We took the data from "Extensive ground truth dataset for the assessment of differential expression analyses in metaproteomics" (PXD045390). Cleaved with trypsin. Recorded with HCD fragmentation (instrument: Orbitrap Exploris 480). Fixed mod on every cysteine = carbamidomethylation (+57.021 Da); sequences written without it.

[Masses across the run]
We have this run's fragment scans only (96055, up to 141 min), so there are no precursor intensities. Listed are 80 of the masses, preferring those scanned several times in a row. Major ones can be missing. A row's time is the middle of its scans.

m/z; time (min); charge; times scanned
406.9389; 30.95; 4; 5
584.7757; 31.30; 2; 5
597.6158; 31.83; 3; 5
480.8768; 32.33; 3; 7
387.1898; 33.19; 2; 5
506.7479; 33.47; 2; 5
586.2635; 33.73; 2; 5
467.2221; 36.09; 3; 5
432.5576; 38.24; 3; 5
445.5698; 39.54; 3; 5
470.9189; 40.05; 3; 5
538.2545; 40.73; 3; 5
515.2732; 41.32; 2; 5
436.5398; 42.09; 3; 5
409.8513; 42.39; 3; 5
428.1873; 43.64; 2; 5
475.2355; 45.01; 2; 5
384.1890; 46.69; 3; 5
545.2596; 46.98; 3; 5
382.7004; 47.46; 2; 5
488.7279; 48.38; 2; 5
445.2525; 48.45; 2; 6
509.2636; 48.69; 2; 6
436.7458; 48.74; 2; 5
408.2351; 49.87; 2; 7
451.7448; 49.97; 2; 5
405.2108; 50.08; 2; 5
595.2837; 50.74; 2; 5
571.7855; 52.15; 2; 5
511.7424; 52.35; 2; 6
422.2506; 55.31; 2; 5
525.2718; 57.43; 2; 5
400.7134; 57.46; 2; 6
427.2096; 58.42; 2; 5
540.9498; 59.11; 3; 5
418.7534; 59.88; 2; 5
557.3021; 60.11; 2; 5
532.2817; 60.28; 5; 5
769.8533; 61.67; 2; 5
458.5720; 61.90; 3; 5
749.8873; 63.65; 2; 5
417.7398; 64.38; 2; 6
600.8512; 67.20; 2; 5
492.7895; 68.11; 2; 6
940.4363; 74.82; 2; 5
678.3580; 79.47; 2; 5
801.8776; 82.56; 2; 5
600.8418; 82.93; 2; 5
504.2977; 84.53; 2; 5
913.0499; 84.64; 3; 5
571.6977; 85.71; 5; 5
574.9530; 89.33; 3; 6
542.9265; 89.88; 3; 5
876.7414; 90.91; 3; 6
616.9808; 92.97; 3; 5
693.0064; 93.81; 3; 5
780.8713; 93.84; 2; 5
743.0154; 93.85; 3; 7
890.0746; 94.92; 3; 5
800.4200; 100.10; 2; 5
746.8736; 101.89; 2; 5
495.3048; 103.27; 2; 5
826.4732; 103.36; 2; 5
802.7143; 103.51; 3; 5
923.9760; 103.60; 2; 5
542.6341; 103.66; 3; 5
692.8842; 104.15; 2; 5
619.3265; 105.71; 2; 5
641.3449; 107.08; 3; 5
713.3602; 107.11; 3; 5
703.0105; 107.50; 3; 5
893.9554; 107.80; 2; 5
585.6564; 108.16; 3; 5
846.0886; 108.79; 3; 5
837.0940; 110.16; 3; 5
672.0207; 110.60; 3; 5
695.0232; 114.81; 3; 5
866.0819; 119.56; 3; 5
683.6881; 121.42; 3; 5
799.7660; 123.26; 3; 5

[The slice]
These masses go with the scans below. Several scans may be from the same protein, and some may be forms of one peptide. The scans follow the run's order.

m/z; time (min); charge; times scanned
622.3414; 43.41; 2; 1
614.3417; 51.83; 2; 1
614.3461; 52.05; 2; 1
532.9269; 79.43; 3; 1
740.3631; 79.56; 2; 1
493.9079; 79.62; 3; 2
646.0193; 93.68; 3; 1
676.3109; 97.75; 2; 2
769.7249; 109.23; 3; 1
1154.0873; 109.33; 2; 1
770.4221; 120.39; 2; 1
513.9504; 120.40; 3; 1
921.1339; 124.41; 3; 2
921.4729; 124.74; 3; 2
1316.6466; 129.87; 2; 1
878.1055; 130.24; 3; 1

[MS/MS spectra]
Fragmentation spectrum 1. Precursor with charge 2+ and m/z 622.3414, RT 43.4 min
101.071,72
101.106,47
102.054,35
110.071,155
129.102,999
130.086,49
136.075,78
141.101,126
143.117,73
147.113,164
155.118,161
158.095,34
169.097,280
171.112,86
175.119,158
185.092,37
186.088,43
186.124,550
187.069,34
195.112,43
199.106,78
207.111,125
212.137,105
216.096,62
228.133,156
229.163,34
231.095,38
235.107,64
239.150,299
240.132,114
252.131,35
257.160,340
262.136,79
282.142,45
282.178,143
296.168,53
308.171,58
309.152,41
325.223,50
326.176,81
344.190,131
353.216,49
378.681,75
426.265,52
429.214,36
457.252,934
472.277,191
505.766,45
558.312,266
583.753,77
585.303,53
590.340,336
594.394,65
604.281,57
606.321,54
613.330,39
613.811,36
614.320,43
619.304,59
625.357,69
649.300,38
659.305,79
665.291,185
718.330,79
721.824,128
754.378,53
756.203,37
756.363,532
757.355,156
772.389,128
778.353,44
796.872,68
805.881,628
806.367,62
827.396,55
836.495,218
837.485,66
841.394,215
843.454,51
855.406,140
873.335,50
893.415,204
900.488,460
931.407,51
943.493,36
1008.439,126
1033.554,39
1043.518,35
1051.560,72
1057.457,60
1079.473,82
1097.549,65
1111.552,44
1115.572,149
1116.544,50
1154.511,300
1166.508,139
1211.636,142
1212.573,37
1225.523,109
Peak annotations:
101.071  imm(Q)
101.106  a1
129.102  y1-H2O
130.086  y1-NH3
147.113  y1
199.106  b2-NH3
262.136  y2
326.176  b3-H2O
344.190  b3
472.277  y4
505.766  y9-H2O++
613.330  precursor-H2O++
613.811  precursor-NH3++
619.304  y5
625.357  b6
754.378  b7-H2O
772.389  b7
900.488  y8
1033.554  b10-CH4SO
1051.560  y10-CH4SO
1097.549  b10
1115.572  y10
Candidate: KSQPAIM[Oxidation]PLDK (good)
Source protein: Phenazine biosynthesis protein (RL3189, Q1MEF0, Rhizobium johnstonii)
Likely co-fragmented peptide: GKAPALYSADHPSDPANR, charge 3, m/z 622.97; its peaks: b2 186.124, b3 257.160, y6 659.305, y8 893.415, y9 1008.439, y10 1079.473, y11 1166.508

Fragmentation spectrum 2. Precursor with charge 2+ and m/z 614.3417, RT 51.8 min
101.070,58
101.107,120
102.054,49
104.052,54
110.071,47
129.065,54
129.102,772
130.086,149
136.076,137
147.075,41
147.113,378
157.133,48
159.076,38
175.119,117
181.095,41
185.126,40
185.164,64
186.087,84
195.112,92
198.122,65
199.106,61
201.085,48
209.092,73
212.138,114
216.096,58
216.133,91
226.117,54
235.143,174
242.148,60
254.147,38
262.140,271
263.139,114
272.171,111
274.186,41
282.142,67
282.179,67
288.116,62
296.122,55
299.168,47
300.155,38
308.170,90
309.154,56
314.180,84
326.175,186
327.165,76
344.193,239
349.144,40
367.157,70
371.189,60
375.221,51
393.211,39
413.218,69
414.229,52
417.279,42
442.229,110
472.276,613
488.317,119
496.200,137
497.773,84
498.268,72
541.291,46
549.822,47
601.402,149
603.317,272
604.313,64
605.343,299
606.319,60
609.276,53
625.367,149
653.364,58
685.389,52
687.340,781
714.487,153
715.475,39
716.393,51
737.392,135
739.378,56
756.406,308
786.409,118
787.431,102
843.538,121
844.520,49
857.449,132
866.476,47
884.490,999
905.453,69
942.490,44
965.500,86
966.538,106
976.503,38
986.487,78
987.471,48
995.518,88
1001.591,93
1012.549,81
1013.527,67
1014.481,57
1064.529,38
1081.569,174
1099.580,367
Against scan 1, this peptide measures about 16.00 Da lighter. Recurring here: scan 1's b3, b6, y1, y2 and y4. Shifted by that mass: that scan's b7 to 756.406, b10 to 1081.569, y5 to 603.317, y8 to 884.490, y10 to 1099.580.
Peak annotations:
101.070  imm(Q)
101.107  a1
104.052  imm(M)
129.102  y1-H2O
130.086  y1-NH3
147.113  y1
198.122  b2-H2O
199.106  b2-NH3
216.096  SQ internal
216.133  b2
226.117  QP internal
262.140  y2
282.179  PAI internal
327.165  b3-NH3
344.193  b3
375.221  y3
413.218  PAIM internal
472.276  y4
497.773  y9-H2O++
498.268  y9-NH3++
541.291  b10++
603.317  y5
625.367  b6
716.393  y6
739.378  b7-NH3
756.406  b7
787.431  y7
866.476  y8-H2O
884.490  y8
966.538  b9
995.518  y9-NH3
1012.549  y9
1081.569  b10
1099.580  y10
Candidate: KSQPAIMPLDK (firm)
Source protein: Phenazine biosynthesis protein (RL3189, Q1MEF0, Rhizobium johnstonii)

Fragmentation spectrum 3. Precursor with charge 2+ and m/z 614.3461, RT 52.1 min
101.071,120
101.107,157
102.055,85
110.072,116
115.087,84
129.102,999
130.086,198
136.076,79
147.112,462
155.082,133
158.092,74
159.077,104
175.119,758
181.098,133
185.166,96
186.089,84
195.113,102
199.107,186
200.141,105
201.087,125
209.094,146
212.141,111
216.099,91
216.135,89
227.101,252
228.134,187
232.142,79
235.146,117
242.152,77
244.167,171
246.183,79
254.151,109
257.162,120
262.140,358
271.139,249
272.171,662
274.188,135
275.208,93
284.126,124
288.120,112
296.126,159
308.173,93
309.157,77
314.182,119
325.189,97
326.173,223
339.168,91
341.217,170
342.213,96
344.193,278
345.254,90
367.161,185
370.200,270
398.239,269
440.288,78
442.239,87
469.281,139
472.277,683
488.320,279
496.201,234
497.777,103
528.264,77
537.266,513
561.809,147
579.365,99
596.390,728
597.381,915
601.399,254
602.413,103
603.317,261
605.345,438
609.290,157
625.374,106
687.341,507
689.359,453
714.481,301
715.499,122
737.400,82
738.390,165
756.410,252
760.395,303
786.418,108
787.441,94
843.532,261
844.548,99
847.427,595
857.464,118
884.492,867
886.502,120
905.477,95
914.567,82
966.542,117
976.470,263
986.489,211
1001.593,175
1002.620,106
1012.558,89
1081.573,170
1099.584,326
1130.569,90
The same precursor as scan 2 and at about the same time. The peaks in common include that scan's y1, y2, y4, y5, y7, y8, y9 and y10.
Peak annotations:
101.071  imm(Q)
101.107  a1
129.102  y1-H2O
130.086  y1-NH3
147.112  y1
199.107  b2-NH3
216.135  b2
262.140  y2
326.173  PLD internal
344.193  b3
472.277  y4
497.777  y9-H2O++
603.317  y5
605.345  precursor-H2O++
625.374  b6
738.390  b7-H2O
756.410  b7
787.441  y7
884.492  y8
966.542  b9
1012.558  y9
1081.573  b10
1099.584  y10
Candidate: KSQPAIMPLDK (good)
Source protein: Phenazine biosynthesis protein (RL3189, Q1MEF0, Rhizobium johnstonii)
Likely co-fragmented peptide: VGPESAGAYPGPK, charge 2, m/z 615.31; its peaks: y2 244.167, b3 254.151, y4 398.239, y7 689.359, y8 760.395, y9 847.427, y10 976.470

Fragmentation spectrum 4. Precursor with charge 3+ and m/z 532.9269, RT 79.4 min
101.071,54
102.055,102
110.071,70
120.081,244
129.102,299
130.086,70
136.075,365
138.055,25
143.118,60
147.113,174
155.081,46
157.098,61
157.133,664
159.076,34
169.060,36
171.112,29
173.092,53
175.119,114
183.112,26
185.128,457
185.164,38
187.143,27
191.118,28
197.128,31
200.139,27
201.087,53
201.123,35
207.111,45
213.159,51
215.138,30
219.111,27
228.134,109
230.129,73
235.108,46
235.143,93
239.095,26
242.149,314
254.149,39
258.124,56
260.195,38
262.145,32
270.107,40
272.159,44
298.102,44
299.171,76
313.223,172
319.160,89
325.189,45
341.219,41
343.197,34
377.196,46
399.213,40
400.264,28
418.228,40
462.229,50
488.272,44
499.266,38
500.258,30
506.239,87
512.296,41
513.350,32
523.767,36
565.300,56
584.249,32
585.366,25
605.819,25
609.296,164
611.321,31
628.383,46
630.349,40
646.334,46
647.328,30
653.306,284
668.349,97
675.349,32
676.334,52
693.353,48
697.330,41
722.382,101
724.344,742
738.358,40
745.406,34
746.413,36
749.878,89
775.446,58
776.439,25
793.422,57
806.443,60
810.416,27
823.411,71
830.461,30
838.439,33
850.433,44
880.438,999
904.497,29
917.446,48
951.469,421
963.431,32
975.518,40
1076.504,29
Peak annotations:
102.055  a1
120.081  imm(F)
129.102  y1-H2O
130.086  y1-NH3
147.113  y1
159.076  a2
169.060  b2-H2O
298.102  b3-H2O
400.264  y3
488.272  y8++
513.350  y4
628.383  y5
775.446  y6
904.497  y7
975.518  y8
Candidate: EGEASFAEFDLPRK via the M+1 peak (fair)
Source protein: Phenazine biosynthesis protein (RL3189, Q1MEF0, Rhizobium johnstonii), if the peptide is right

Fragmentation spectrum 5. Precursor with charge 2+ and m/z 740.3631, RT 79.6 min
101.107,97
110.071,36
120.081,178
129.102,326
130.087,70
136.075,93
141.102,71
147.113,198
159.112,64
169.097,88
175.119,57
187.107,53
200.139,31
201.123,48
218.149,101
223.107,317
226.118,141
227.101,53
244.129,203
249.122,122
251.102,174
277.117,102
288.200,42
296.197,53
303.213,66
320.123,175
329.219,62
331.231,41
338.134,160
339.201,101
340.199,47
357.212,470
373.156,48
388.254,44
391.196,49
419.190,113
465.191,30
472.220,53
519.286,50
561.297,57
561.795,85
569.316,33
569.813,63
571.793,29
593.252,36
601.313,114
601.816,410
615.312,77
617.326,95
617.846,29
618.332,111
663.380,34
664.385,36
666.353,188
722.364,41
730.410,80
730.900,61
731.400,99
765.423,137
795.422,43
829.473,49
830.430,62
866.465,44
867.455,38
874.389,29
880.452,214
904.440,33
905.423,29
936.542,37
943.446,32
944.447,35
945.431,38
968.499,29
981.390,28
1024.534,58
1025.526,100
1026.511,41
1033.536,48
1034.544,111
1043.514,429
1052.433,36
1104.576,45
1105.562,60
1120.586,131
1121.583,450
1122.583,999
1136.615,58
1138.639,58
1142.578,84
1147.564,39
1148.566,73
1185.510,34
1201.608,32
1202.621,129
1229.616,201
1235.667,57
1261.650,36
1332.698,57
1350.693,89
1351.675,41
Peak annotations:
101.107  imm(K)
120.081  imm(F)
129.102  y1-H2O
130.087  y1-NH3
136.075  imm(Y)
147.113  y1
223.107  a2
251.102  b2
303.213  y2
320.123  b3-H2O
338.134  b3
419.190  b4-H2O
519.286  y4
571.793  y9++
615.312  y10++
666.353  y5
765.423  y6
880.452  y7
1043.514  y8
1142.578  y9
1229.616  y10
Candidate: SYSVYDVFTDRK (firm)
Source protein: Phenazine biosynthesis protein (RL3189, Q1MEF0, Rhizobium johnstonii)
Likely co-fragmented peptide: KDIPGTAMGFAGLAK, charge 2, m/z 738.90; its peaks: y2 218.149, b2 244.129, y3 331.231, b3 357.212, y4 388.254, y7 663.380, y12 1120.586

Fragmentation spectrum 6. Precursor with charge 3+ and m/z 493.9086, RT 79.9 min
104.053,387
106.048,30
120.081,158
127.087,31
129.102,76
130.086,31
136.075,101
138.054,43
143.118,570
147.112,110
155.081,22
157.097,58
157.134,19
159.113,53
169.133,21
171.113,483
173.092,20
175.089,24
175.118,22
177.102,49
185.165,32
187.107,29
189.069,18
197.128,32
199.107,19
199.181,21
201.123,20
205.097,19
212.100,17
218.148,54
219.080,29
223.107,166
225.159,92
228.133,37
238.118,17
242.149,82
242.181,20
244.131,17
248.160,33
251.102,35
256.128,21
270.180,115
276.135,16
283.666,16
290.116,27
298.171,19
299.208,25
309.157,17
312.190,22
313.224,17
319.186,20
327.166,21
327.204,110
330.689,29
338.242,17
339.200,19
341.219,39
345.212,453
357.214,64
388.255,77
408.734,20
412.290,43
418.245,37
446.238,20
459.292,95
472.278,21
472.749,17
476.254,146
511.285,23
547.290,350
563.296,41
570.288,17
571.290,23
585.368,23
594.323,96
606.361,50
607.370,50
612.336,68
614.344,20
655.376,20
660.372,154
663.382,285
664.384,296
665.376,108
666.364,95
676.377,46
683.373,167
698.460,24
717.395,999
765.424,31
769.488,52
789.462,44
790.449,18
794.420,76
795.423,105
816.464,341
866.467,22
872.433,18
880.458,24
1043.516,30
Same neutral mass as scan 5, in a different charge state and at about the same time. Shared peaks include that scan's b2, y1, y5, y6, y7 and y8.
Peak annotations:
120.081  imm(F)
129.102  y1-H2O
130.086  y1-NH3
136.075  imm(Y)
147.112  y1
223.107  a2
251.102  b2
418.245  y3
666.364  y5
765.424  y6
880.458  y7
1043.516  y8
Candidate: SYSVYDVFTDRK (good)
Source protein: Phenazine biosynthesis protein (RL3189, Q1MEF0, Rhizobium johnstonii)
Likely co-fragmented peptide: KDIPGTAMGFAGLAK, charge 3, m/z 492.93; its peaks: y2 218.148, b2 244.131, b3 357.214, y4 388.255, y5 459.292, b5 511.285, y6 606.361, b6 612.336, y7 663.382, b7 683.373, y8 794.420

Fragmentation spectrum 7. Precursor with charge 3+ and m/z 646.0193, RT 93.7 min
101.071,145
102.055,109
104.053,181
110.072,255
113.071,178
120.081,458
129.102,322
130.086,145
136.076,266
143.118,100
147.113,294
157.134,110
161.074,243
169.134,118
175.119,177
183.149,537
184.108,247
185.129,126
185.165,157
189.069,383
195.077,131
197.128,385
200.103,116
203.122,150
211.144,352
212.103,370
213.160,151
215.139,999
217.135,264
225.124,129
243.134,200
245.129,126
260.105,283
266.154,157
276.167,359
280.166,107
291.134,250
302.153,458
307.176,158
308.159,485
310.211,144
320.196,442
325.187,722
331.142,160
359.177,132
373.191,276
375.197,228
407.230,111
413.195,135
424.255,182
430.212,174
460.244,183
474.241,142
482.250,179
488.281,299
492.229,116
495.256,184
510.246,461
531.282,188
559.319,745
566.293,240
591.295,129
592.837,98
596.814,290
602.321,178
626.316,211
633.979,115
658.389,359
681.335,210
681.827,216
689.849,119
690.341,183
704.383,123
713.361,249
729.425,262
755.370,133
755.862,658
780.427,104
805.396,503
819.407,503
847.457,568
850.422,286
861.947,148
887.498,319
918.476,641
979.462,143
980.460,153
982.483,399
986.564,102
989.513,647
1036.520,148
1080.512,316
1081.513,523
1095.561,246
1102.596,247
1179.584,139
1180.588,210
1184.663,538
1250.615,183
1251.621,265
Peak annotations:
102.055  a1
110.072  imm(H)
120.081  imm(F)
175.119  y1
215.139  a2
225.124  b2-H2O
243.134  b2
280.166  y5++
375.197  y3
407.230  y8-NH3++
413.195  FAGH internal
488.281  y4
510.246  PFAGH internal
559.319  y5
592.837  y12++
658.389  y6
729.425  y7
847.457  y17++
887.498  y9
986.564  y10
1184.663  y12
Candidate: ELPFAGHPTVGTAVALAER (good)
Source protein: Phenazine biosynthesis protein (RL3189, Q1MEF0, Rhizobium johnstonii)
Likely co-fragmented peptide: NPIVMQAVTEHFAGSGFK, charge 3, m/z 644.99; its peaks: y1 147.113, b2 212.103, b3 325.187, b4 424.255, y5 495.256, y6 566.293, y7 713.361, y8 850.422, y9 979.462, y10 1080.512, y11 1179.584, y12 1250.615

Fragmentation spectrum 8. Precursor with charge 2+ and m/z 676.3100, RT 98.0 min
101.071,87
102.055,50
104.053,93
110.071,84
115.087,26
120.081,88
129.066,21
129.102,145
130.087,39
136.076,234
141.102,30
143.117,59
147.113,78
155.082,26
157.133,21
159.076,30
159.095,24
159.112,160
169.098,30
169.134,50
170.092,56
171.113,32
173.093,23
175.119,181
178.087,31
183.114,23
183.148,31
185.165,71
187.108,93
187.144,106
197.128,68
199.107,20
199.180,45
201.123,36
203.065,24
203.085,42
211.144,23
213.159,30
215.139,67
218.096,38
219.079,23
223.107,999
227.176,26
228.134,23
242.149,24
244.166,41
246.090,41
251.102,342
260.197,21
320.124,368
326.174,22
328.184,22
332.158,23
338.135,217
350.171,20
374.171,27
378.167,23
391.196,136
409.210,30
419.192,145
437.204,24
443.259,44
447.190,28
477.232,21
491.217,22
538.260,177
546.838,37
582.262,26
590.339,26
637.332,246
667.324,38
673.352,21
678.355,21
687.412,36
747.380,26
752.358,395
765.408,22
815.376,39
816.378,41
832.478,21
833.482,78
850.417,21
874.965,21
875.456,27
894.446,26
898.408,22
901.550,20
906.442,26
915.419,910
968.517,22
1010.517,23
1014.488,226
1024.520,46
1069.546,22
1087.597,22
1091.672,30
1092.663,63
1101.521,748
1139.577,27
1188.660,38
Compared with scan 6, the neutral mass is about 128.10 Da lighter. Shared peaks include scan 6's b2. Moved by the same mass: scan 6's y5 to 538.260 (y4 here), y6 to 637.332 (y5 here), y7 to 752.358 (y6 here), y8 to 915.419 (y7 here).
Peak annotations:
120.081  imm(F)
136.076  imm(Y)
159.112  SV-CO internal
169.098  SV-H2O internal
175.119  y1
187.108  SV internal
223.107  a2
251.102  b2
320.124  b3-H2O
332.158  YSV-H2O internal
338.135  b3
350.171  YSV internal
374.171  y3-NH3
378.167  VYD internal
391.196  y3
409.210  a4
419.192  b4-H2O
437.204  b4
477.232  VYDV internal
538.260  y4
637.332  y5
752.358  y6
915.419  y7
1014.488  y8
1101.521  y9
Candidate: SYSVYDVFTDR (firm)
Source protein: Phenazine biosynthesis protein (RL3189, Q1MEF0, Rhizobium johnstonii)

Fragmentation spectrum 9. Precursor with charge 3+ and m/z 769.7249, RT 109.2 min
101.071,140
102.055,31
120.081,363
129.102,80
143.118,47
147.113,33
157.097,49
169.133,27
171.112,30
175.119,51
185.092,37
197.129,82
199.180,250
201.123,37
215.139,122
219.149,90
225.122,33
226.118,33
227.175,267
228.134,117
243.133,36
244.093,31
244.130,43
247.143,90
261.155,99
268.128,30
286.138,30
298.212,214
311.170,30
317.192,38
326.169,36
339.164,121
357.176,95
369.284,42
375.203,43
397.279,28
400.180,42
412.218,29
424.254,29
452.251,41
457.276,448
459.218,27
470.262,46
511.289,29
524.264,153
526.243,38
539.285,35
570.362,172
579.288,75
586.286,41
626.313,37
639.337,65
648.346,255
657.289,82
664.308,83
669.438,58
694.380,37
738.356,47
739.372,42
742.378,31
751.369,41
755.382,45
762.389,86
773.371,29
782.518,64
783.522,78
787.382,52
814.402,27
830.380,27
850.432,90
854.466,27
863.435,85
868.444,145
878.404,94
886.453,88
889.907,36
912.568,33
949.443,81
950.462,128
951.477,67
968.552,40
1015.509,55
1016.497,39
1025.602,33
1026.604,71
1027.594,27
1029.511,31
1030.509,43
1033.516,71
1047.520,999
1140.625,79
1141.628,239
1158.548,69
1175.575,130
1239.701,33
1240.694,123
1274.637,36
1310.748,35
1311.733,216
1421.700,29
Peak annotations:
101.071  imm(Q)
102.055  a1
120.081  imm(F)
157.097  PS-CO internal
175.119  y1
185.092  PS internal
201.123  LS internal
215.139  a2
219.149  VF-CO internal
225.122  b2-H2O
226.118  QP internal
228.134  IN internal
243.133  b2
247.143  VF internal
268.128  PST-H2O internal
286.138  PST internal
317.192  y3
339.164  b3-H2O
357.176  b3
375.203  FVQ internal
400.180  PSTN internal
412.218  VQPS internal
452.251  b4-H2O
470.262  b4
524.264  y10++
539.285  b5-H2O
579.288  y11-H2O++
648.346  y6
762.389  y7
787.382  b7
863.435  y8
868.444  b8-H2O
886.453  b8
950.462  y9
1015.509  b9-H2O
1016.497  b9-NH3
1029.511  y10-H2O
1033.516  b9
1047.520  y10
1158.548  y11-NH3
1175.575  y11
1274.637  y12
1421.700  y13
Candidate: EINLSETVFVQPSTNPAYAAR (tentative) / ELNLSETVFVQPSTNPAYAAR (tentative)
I/L variants: identical fragment masses.
Source protein: Phenazine biosynthesis protein (RL3189, Q1MEF0, Rhizobium johnstonii)
Likely co-fragmented peptide: LLAVDNELVLPVNK, charge 2, m/z 768.95; its peaks: y1 147.113, b2 227.175, y2 261.155, b3 298.212, b4 397.279, y4 457.276, y5 570.362, y9 1025.602, y10 1140.625

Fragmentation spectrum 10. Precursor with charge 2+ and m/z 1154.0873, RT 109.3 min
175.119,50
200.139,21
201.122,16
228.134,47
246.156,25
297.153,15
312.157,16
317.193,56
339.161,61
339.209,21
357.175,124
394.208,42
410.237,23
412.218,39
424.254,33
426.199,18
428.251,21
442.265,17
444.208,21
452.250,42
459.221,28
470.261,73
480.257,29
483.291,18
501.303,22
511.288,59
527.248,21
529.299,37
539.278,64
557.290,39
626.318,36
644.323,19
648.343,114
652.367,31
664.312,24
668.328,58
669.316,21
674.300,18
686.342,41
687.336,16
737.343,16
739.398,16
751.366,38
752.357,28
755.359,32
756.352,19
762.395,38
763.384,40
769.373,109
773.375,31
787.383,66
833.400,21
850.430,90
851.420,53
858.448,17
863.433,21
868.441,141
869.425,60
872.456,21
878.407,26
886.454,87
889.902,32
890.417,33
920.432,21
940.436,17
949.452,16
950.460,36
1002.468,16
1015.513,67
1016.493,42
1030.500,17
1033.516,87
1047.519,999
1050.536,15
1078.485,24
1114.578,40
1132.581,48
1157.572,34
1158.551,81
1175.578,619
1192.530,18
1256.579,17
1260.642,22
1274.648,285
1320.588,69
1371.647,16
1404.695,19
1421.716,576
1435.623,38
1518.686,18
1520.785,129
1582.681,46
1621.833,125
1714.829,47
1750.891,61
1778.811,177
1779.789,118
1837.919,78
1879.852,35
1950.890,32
Peak annotations:
175.119  y1
200.139  IN-CO internal
201.122  LS internal
228.134  IN internal
246.156  y2
317.193  y3
339.161  b3-H2O
357.175  b3
412.218  VQPS internal
442.265  a4
444.208  NLSE internal
452.250  b4-H2O
470.261  b4
480.257  y4
539.278  b5-H2O
557.290  b5
648.343  y6
668.328  b6-H2O
669.316  b6-NH3
686.342  b6
762.395  y7
769.373  b7-H2O
787.383  b7
863.433  y8
868.441  b8-H2O
869.425  b8-NH3
886.454  b8
950.460  y9
1015.513  b9-H2O
1016.493  b9-NH3
1030.500  y10-NH3
1033.516  b9
1047.519  y10
1114.578  b10-H2O
1132.581  b10
1157.572  y11-H2O
1158.551  y11-NH3
1175.578  y11
1260.642  b11
1274.648  y12
1404.695  y13-NH3
1421.716  y13
1520.785  y14
1621.833  y15
1750.891  y16
1837.919  y17
Candidate: EINLSETVFVQPSTNPAYAAR (tentative) / ELNLSETVFVQPSTNPAYAAR (tentative)
I/L variants: identical fragment masses.
Source protein: Phenazine biosynthesis protein (RL3189, Q1MEF0, Rhizobium johnstonii)
Likely co-fragmented peptide: GVSIATPVFDGANEADVNDM[Oxidation]LR, charge 2, m/z 1154.05; its peaks: b5 428.251, b6 529.299, y5 664.312, y7 878.407, y9 1078.485, y10 1192.530, y12 1320.588, y14 1582.681, y16 1778.811, y17 1879.852, y18 1950.890

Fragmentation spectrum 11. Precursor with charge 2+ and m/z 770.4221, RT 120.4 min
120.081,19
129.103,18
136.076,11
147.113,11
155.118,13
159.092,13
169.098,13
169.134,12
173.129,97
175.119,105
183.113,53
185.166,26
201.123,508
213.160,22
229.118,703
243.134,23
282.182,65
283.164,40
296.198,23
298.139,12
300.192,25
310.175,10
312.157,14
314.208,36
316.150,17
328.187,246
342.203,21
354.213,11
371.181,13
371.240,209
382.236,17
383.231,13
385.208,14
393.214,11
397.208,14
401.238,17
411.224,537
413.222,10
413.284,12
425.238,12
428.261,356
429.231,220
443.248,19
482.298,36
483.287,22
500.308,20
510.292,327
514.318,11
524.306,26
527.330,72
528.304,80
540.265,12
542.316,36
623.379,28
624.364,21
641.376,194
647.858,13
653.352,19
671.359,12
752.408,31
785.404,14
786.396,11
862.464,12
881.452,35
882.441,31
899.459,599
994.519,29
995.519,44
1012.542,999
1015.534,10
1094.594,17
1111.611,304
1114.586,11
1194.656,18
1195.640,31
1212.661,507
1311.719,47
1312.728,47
Peak annotations:
175.119  y1
185.166  LV-CO internal
201.123  a2
213.160  LV internal
229.118  b2
243.134  LE internal
296.198  LVT-H2O internal
300.192  a3
310.175  b3-H2O
314.208  LVT internal
328.187  b3
342.203  VLE internal
354.213  y3-NH3
371.240  y3
401.238  a4
411.224  b4-H2O
428.261  y4
429.231  b4
443.248  TVLE internal
500.308  a5
510.292  b5-H2O
527.330  y5
528.304  b5
623.379  b6-H2O
647.858  y12-NH3++
1012.542  y9
1111.611  y10
1194.656  y11-H2O
1195.640  y11-NH3
1212.661  y11
1311.719  y12
1312.728  y12 isotope
Candidate: DLVTVLEENVGPVR (firm)
Source protein: Phenazine biosynthesis protein (RL3189, Q1MEF0, Rhizobium johnstonii)

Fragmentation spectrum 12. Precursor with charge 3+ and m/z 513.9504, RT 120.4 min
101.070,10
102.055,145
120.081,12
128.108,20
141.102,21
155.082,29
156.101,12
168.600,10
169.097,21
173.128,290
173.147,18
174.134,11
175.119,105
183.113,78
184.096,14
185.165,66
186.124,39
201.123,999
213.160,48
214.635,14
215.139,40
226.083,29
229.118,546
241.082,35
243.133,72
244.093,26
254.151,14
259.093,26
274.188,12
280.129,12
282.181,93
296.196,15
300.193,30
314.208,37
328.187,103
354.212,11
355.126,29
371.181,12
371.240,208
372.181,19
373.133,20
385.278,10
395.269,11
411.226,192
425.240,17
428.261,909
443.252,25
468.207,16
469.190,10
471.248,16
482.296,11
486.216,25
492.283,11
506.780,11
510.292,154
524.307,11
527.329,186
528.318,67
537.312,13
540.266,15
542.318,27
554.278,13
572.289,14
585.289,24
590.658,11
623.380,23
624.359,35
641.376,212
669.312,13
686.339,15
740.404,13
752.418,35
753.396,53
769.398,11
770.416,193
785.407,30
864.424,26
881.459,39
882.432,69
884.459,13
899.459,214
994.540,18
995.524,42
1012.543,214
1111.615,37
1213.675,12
Same neutral mass as scan 11, at another charge and at about the same time. Recurring here: that scan's b2, b3, y1, y3, y4, y5, y9 and y10.
Peak annotations:
102.055  imm(E)
155.082  GP internal
175.119  y1
185.165  LV-CO internal
186.124  y3++
201.123  a2
213.160  LV internal
214.635  y4++
215.139  LE-CO internal
226.083  EN-H2O internal
229.118  b2
241.082  EE-H2O internal
243.133  LE internal
244.093  EN internal
254.151  VGP internal
259.093  EE internal
274.188  y2
296.196  LVT-H2O internal
300.193  a3
314.208  LVT internal
328.187  b3
354.212  y3-NH3
355.126  EEN-H2O internal
371.240  y3
373.133  EEN internal
411.226  b4-H2O
428.261  y4
443.252  TVLE internal
471.248  VLEE internal
486.216  LEEN internal
506.780  y9++
510.292  b5-H2O
527.329  y5
623.380  b6-H2O
752.418  b7-H2O
753.396  y7-NH3
881.459  b8-H2O
882.432  y8-NH3
994.540  y9-H2O
995.524  y9-NH3
1012.543  y9
1111.615  y10
Candidate: DLVTVLEENVGPVR (firm)
Source protein: Phenazine biosynthesis protein (RL3189, Q1MEF0, Rhizobium johnstonii)

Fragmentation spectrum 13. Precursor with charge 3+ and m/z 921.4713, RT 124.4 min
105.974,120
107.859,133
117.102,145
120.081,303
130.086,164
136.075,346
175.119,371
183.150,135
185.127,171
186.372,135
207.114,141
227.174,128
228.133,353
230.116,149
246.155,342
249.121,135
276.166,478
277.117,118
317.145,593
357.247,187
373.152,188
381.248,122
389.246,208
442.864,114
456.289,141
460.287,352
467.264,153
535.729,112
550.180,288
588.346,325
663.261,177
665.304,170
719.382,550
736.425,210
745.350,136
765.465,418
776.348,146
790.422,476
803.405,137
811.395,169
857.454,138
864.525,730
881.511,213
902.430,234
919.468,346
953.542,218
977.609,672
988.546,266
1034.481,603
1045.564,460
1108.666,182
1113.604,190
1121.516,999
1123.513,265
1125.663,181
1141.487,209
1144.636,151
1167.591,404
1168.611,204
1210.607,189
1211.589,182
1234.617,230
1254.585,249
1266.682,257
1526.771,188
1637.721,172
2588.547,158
Peak annotations:
120.081  imm(F)
175.119  y1
185.127  LA internal
276.166  y2
381.248  PLAV internal
389.246  y3
460.287  y4
467.264  b5-NH3
588.346  y5
719.382  y6
765.465  b8
790.422  y7
864.525  b9
902.430  y8-NH3
919.468  y8
977.609  b10
1034.481  y9
1121.516  y10
1234.617  y11
1526.771  b15
Candidate: KLAGNPLAVIFDGDDLSDEAMQAITR via the M+2 peak (firm)
Source protein: Phenazine biosynthesis protein (RL3189, Q1MEF0, Rhizobium johnstonii)

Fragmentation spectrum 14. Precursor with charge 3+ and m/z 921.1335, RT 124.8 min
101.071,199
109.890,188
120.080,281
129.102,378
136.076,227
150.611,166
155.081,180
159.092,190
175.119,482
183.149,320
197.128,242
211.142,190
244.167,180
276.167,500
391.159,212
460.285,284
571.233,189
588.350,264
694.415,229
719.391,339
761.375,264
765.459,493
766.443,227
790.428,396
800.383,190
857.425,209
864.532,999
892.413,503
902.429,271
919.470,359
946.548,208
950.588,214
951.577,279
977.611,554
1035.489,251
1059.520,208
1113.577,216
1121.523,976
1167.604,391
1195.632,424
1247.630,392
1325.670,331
Peak annotations:
101.071  imm(Q)
120.080  imm(F)
175.119  y1
183.149  PL-CO internal
211.142  PL internal
276.167  y2
460.285  y4
588.350  y5
694.415  b7
719.391  y6
765.459  b8
790.428  y7
864.532  b9
902.429  y8-NH3
919.470  y8
977.611  b10
1121.523  y10
Candidate: KLAGNPLAVIFDGDDLSDEAMQAITR via the M+1 peak (good)
Source protein: Phenazine biosynthesis protein (RL3189, Q1MEF0, Rhizobium johnstonii)

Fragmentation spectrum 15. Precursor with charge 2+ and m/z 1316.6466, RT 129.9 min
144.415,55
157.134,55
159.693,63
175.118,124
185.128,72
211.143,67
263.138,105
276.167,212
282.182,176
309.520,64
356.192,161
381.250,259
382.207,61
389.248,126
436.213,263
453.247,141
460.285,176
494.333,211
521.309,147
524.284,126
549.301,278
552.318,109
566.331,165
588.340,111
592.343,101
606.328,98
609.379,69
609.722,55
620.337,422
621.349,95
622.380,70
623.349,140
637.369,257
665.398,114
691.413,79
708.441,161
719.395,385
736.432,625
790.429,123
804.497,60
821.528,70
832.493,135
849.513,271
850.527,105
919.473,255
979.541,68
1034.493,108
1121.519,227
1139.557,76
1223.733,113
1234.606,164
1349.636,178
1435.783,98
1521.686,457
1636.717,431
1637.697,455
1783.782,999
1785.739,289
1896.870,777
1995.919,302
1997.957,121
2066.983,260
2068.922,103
Peak annotations:
157.134  a2
175.118  y1
185.128  b2
211.143  PL internal
276.167  y2
282.182  PLA internal
356.192  b4
381.250  PLAV internal
382.207  GNPL internal
389.248  y3
436.213  b5-NH3
453.247  b5
460.285  y4
494.333  PLAVI internal
549.301  b6-NH3
566.331  b6
588.340  y5
620.337  b7-NH3
637.369  b7
708.441  a8
719.395  y6
736.432  b8
790.429  y7
821.528  a9
832.493  b9-NH3
849.513  b9
919.473  y8
1034.493  y9
1121.519  y10
1234.606  y11
1349.636  y12
1521.686  y14
1636.717  y15
1783.782  y16
1896.870  y17
1995.919  y18
2066.983  y19
Candidate: LAGNPLAVIFDGDDLSDEAMQAITR (firm)
Source protein: Phenazine biosynthesis protein (RL3189, Q1MEF0, Rhizobium johnstonii)

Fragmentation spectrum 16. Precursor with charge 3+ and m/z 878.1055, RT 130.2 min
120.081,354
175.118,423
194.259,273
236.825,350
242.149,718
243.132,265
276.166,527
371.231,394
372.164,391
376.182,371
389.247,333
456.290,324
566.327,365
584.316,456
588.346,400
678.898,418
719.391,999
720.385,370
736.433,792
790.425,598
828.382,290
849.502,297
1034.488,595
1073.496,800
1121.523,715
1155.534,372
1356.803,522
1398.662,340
The same neutral mass as scan 15, at another charge and at about the same time. The peaks in common include scan 15's y1, y2, y3, y5, y6, y7, y9 and y10.
Peak annotations:
120.081  imm(F)
175.118  y1
242.149  b3
276.166  y2
376.182  IFD internal
389.247  y3
566.327  b6
588.346  y5
719.391  y6
736.433  b8
790.425  y7
1034.488  y9
1121.523  y10
Candidate: LAGNPLAVIFDGDDLSDEAMQAITR (good)
Source protein: Phenazine biosynthesis protein (RL3189, Q1MEF0, Rhizobium johnstonii)

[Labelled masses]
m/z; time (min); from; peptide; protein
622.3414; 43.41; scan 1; KSQPAIM[Oxidation]PLDK; Phenazine biosynthesis protein (Q1MEF0)
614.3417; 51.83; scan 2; KSQPAIMPLDK; Phenazine biosynthesis protein (Q1MEF0)
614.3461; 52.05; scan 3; KSQPAIMPLDK; Phenazine biosynthesis protein (Q1MEF0)
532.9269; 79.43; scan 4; EGEASFAEFDLPRK via the M+1 peak (uncertain); Phenazine biosynthesis protein (Q1MEF0), if the peptide is right
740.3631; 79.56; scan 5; SYSVYDVFTDRK; Phenazine biosynthesis protein (Q1MEF0)
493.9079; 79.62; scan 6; SYSVYDVFTDRK; Phenazine biosynthesis protein (Q1MEF0)
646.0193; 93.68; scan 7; ELPFAGHPTVGTAVALAER; Phenazine biosynthesis protein (Q1MEF0)
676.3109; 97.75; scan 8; SYSVYDVFTDR; Phenazine biosynthesis protein (Q1MEF0)
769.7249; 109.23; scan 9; EINLSETVFVQPSTNPAYAAR (I or L uncertain); Phenazine biosynthesis protein (Q1MEF0)
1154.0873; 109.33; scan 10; EINLSETVFVQPSTNPAYAAR (I or L uncertain); Phenazine biosynthesis protein (Q1MEF0)
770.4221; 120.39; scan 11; DLVTVLEENVGPVR; Phenazine biosynthesis protein (Q1MEF0)
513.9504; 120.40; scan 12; DLVTVLEENVGPVR; Phenazine biosynthesis protein (Q1MEF0)
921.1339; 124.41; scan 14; KLAGNPLAVIFDGDDLSDEAMQAITR via the M+1 peak; Phenazine biosynthesis protein (Q1MEF0)
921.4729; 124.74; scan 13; KLAGNPLAVIFDGDDLSDEAMQAITR via the M+2 peak; Phenazine biosynthesis protein (Q1MEF0)
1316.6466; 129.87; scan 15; LAGNPLAVIFDGDDLSDEAMQAITR; Phenazine biosynthesis protein (Q1MEF0)
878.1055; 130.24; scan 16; LAGNPLAVIFDGDDLSDEAMQAITR; Phenazine biosynthesis protein (Q1MEF0)

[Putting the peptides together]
- Scans 1, 2, 3, 5, 6, 7, 8, 9, 10, 11, 12, 13, 14, 15 and 16: 8 peptides of Phenazine biosynthesis protein (RL3189, Q1MEF0, Rhizobium johnstonii). These scans cover residues 4-61, 70-88, 96-109 and 129-139 of its 303 residues. Scan 4 may belong here too.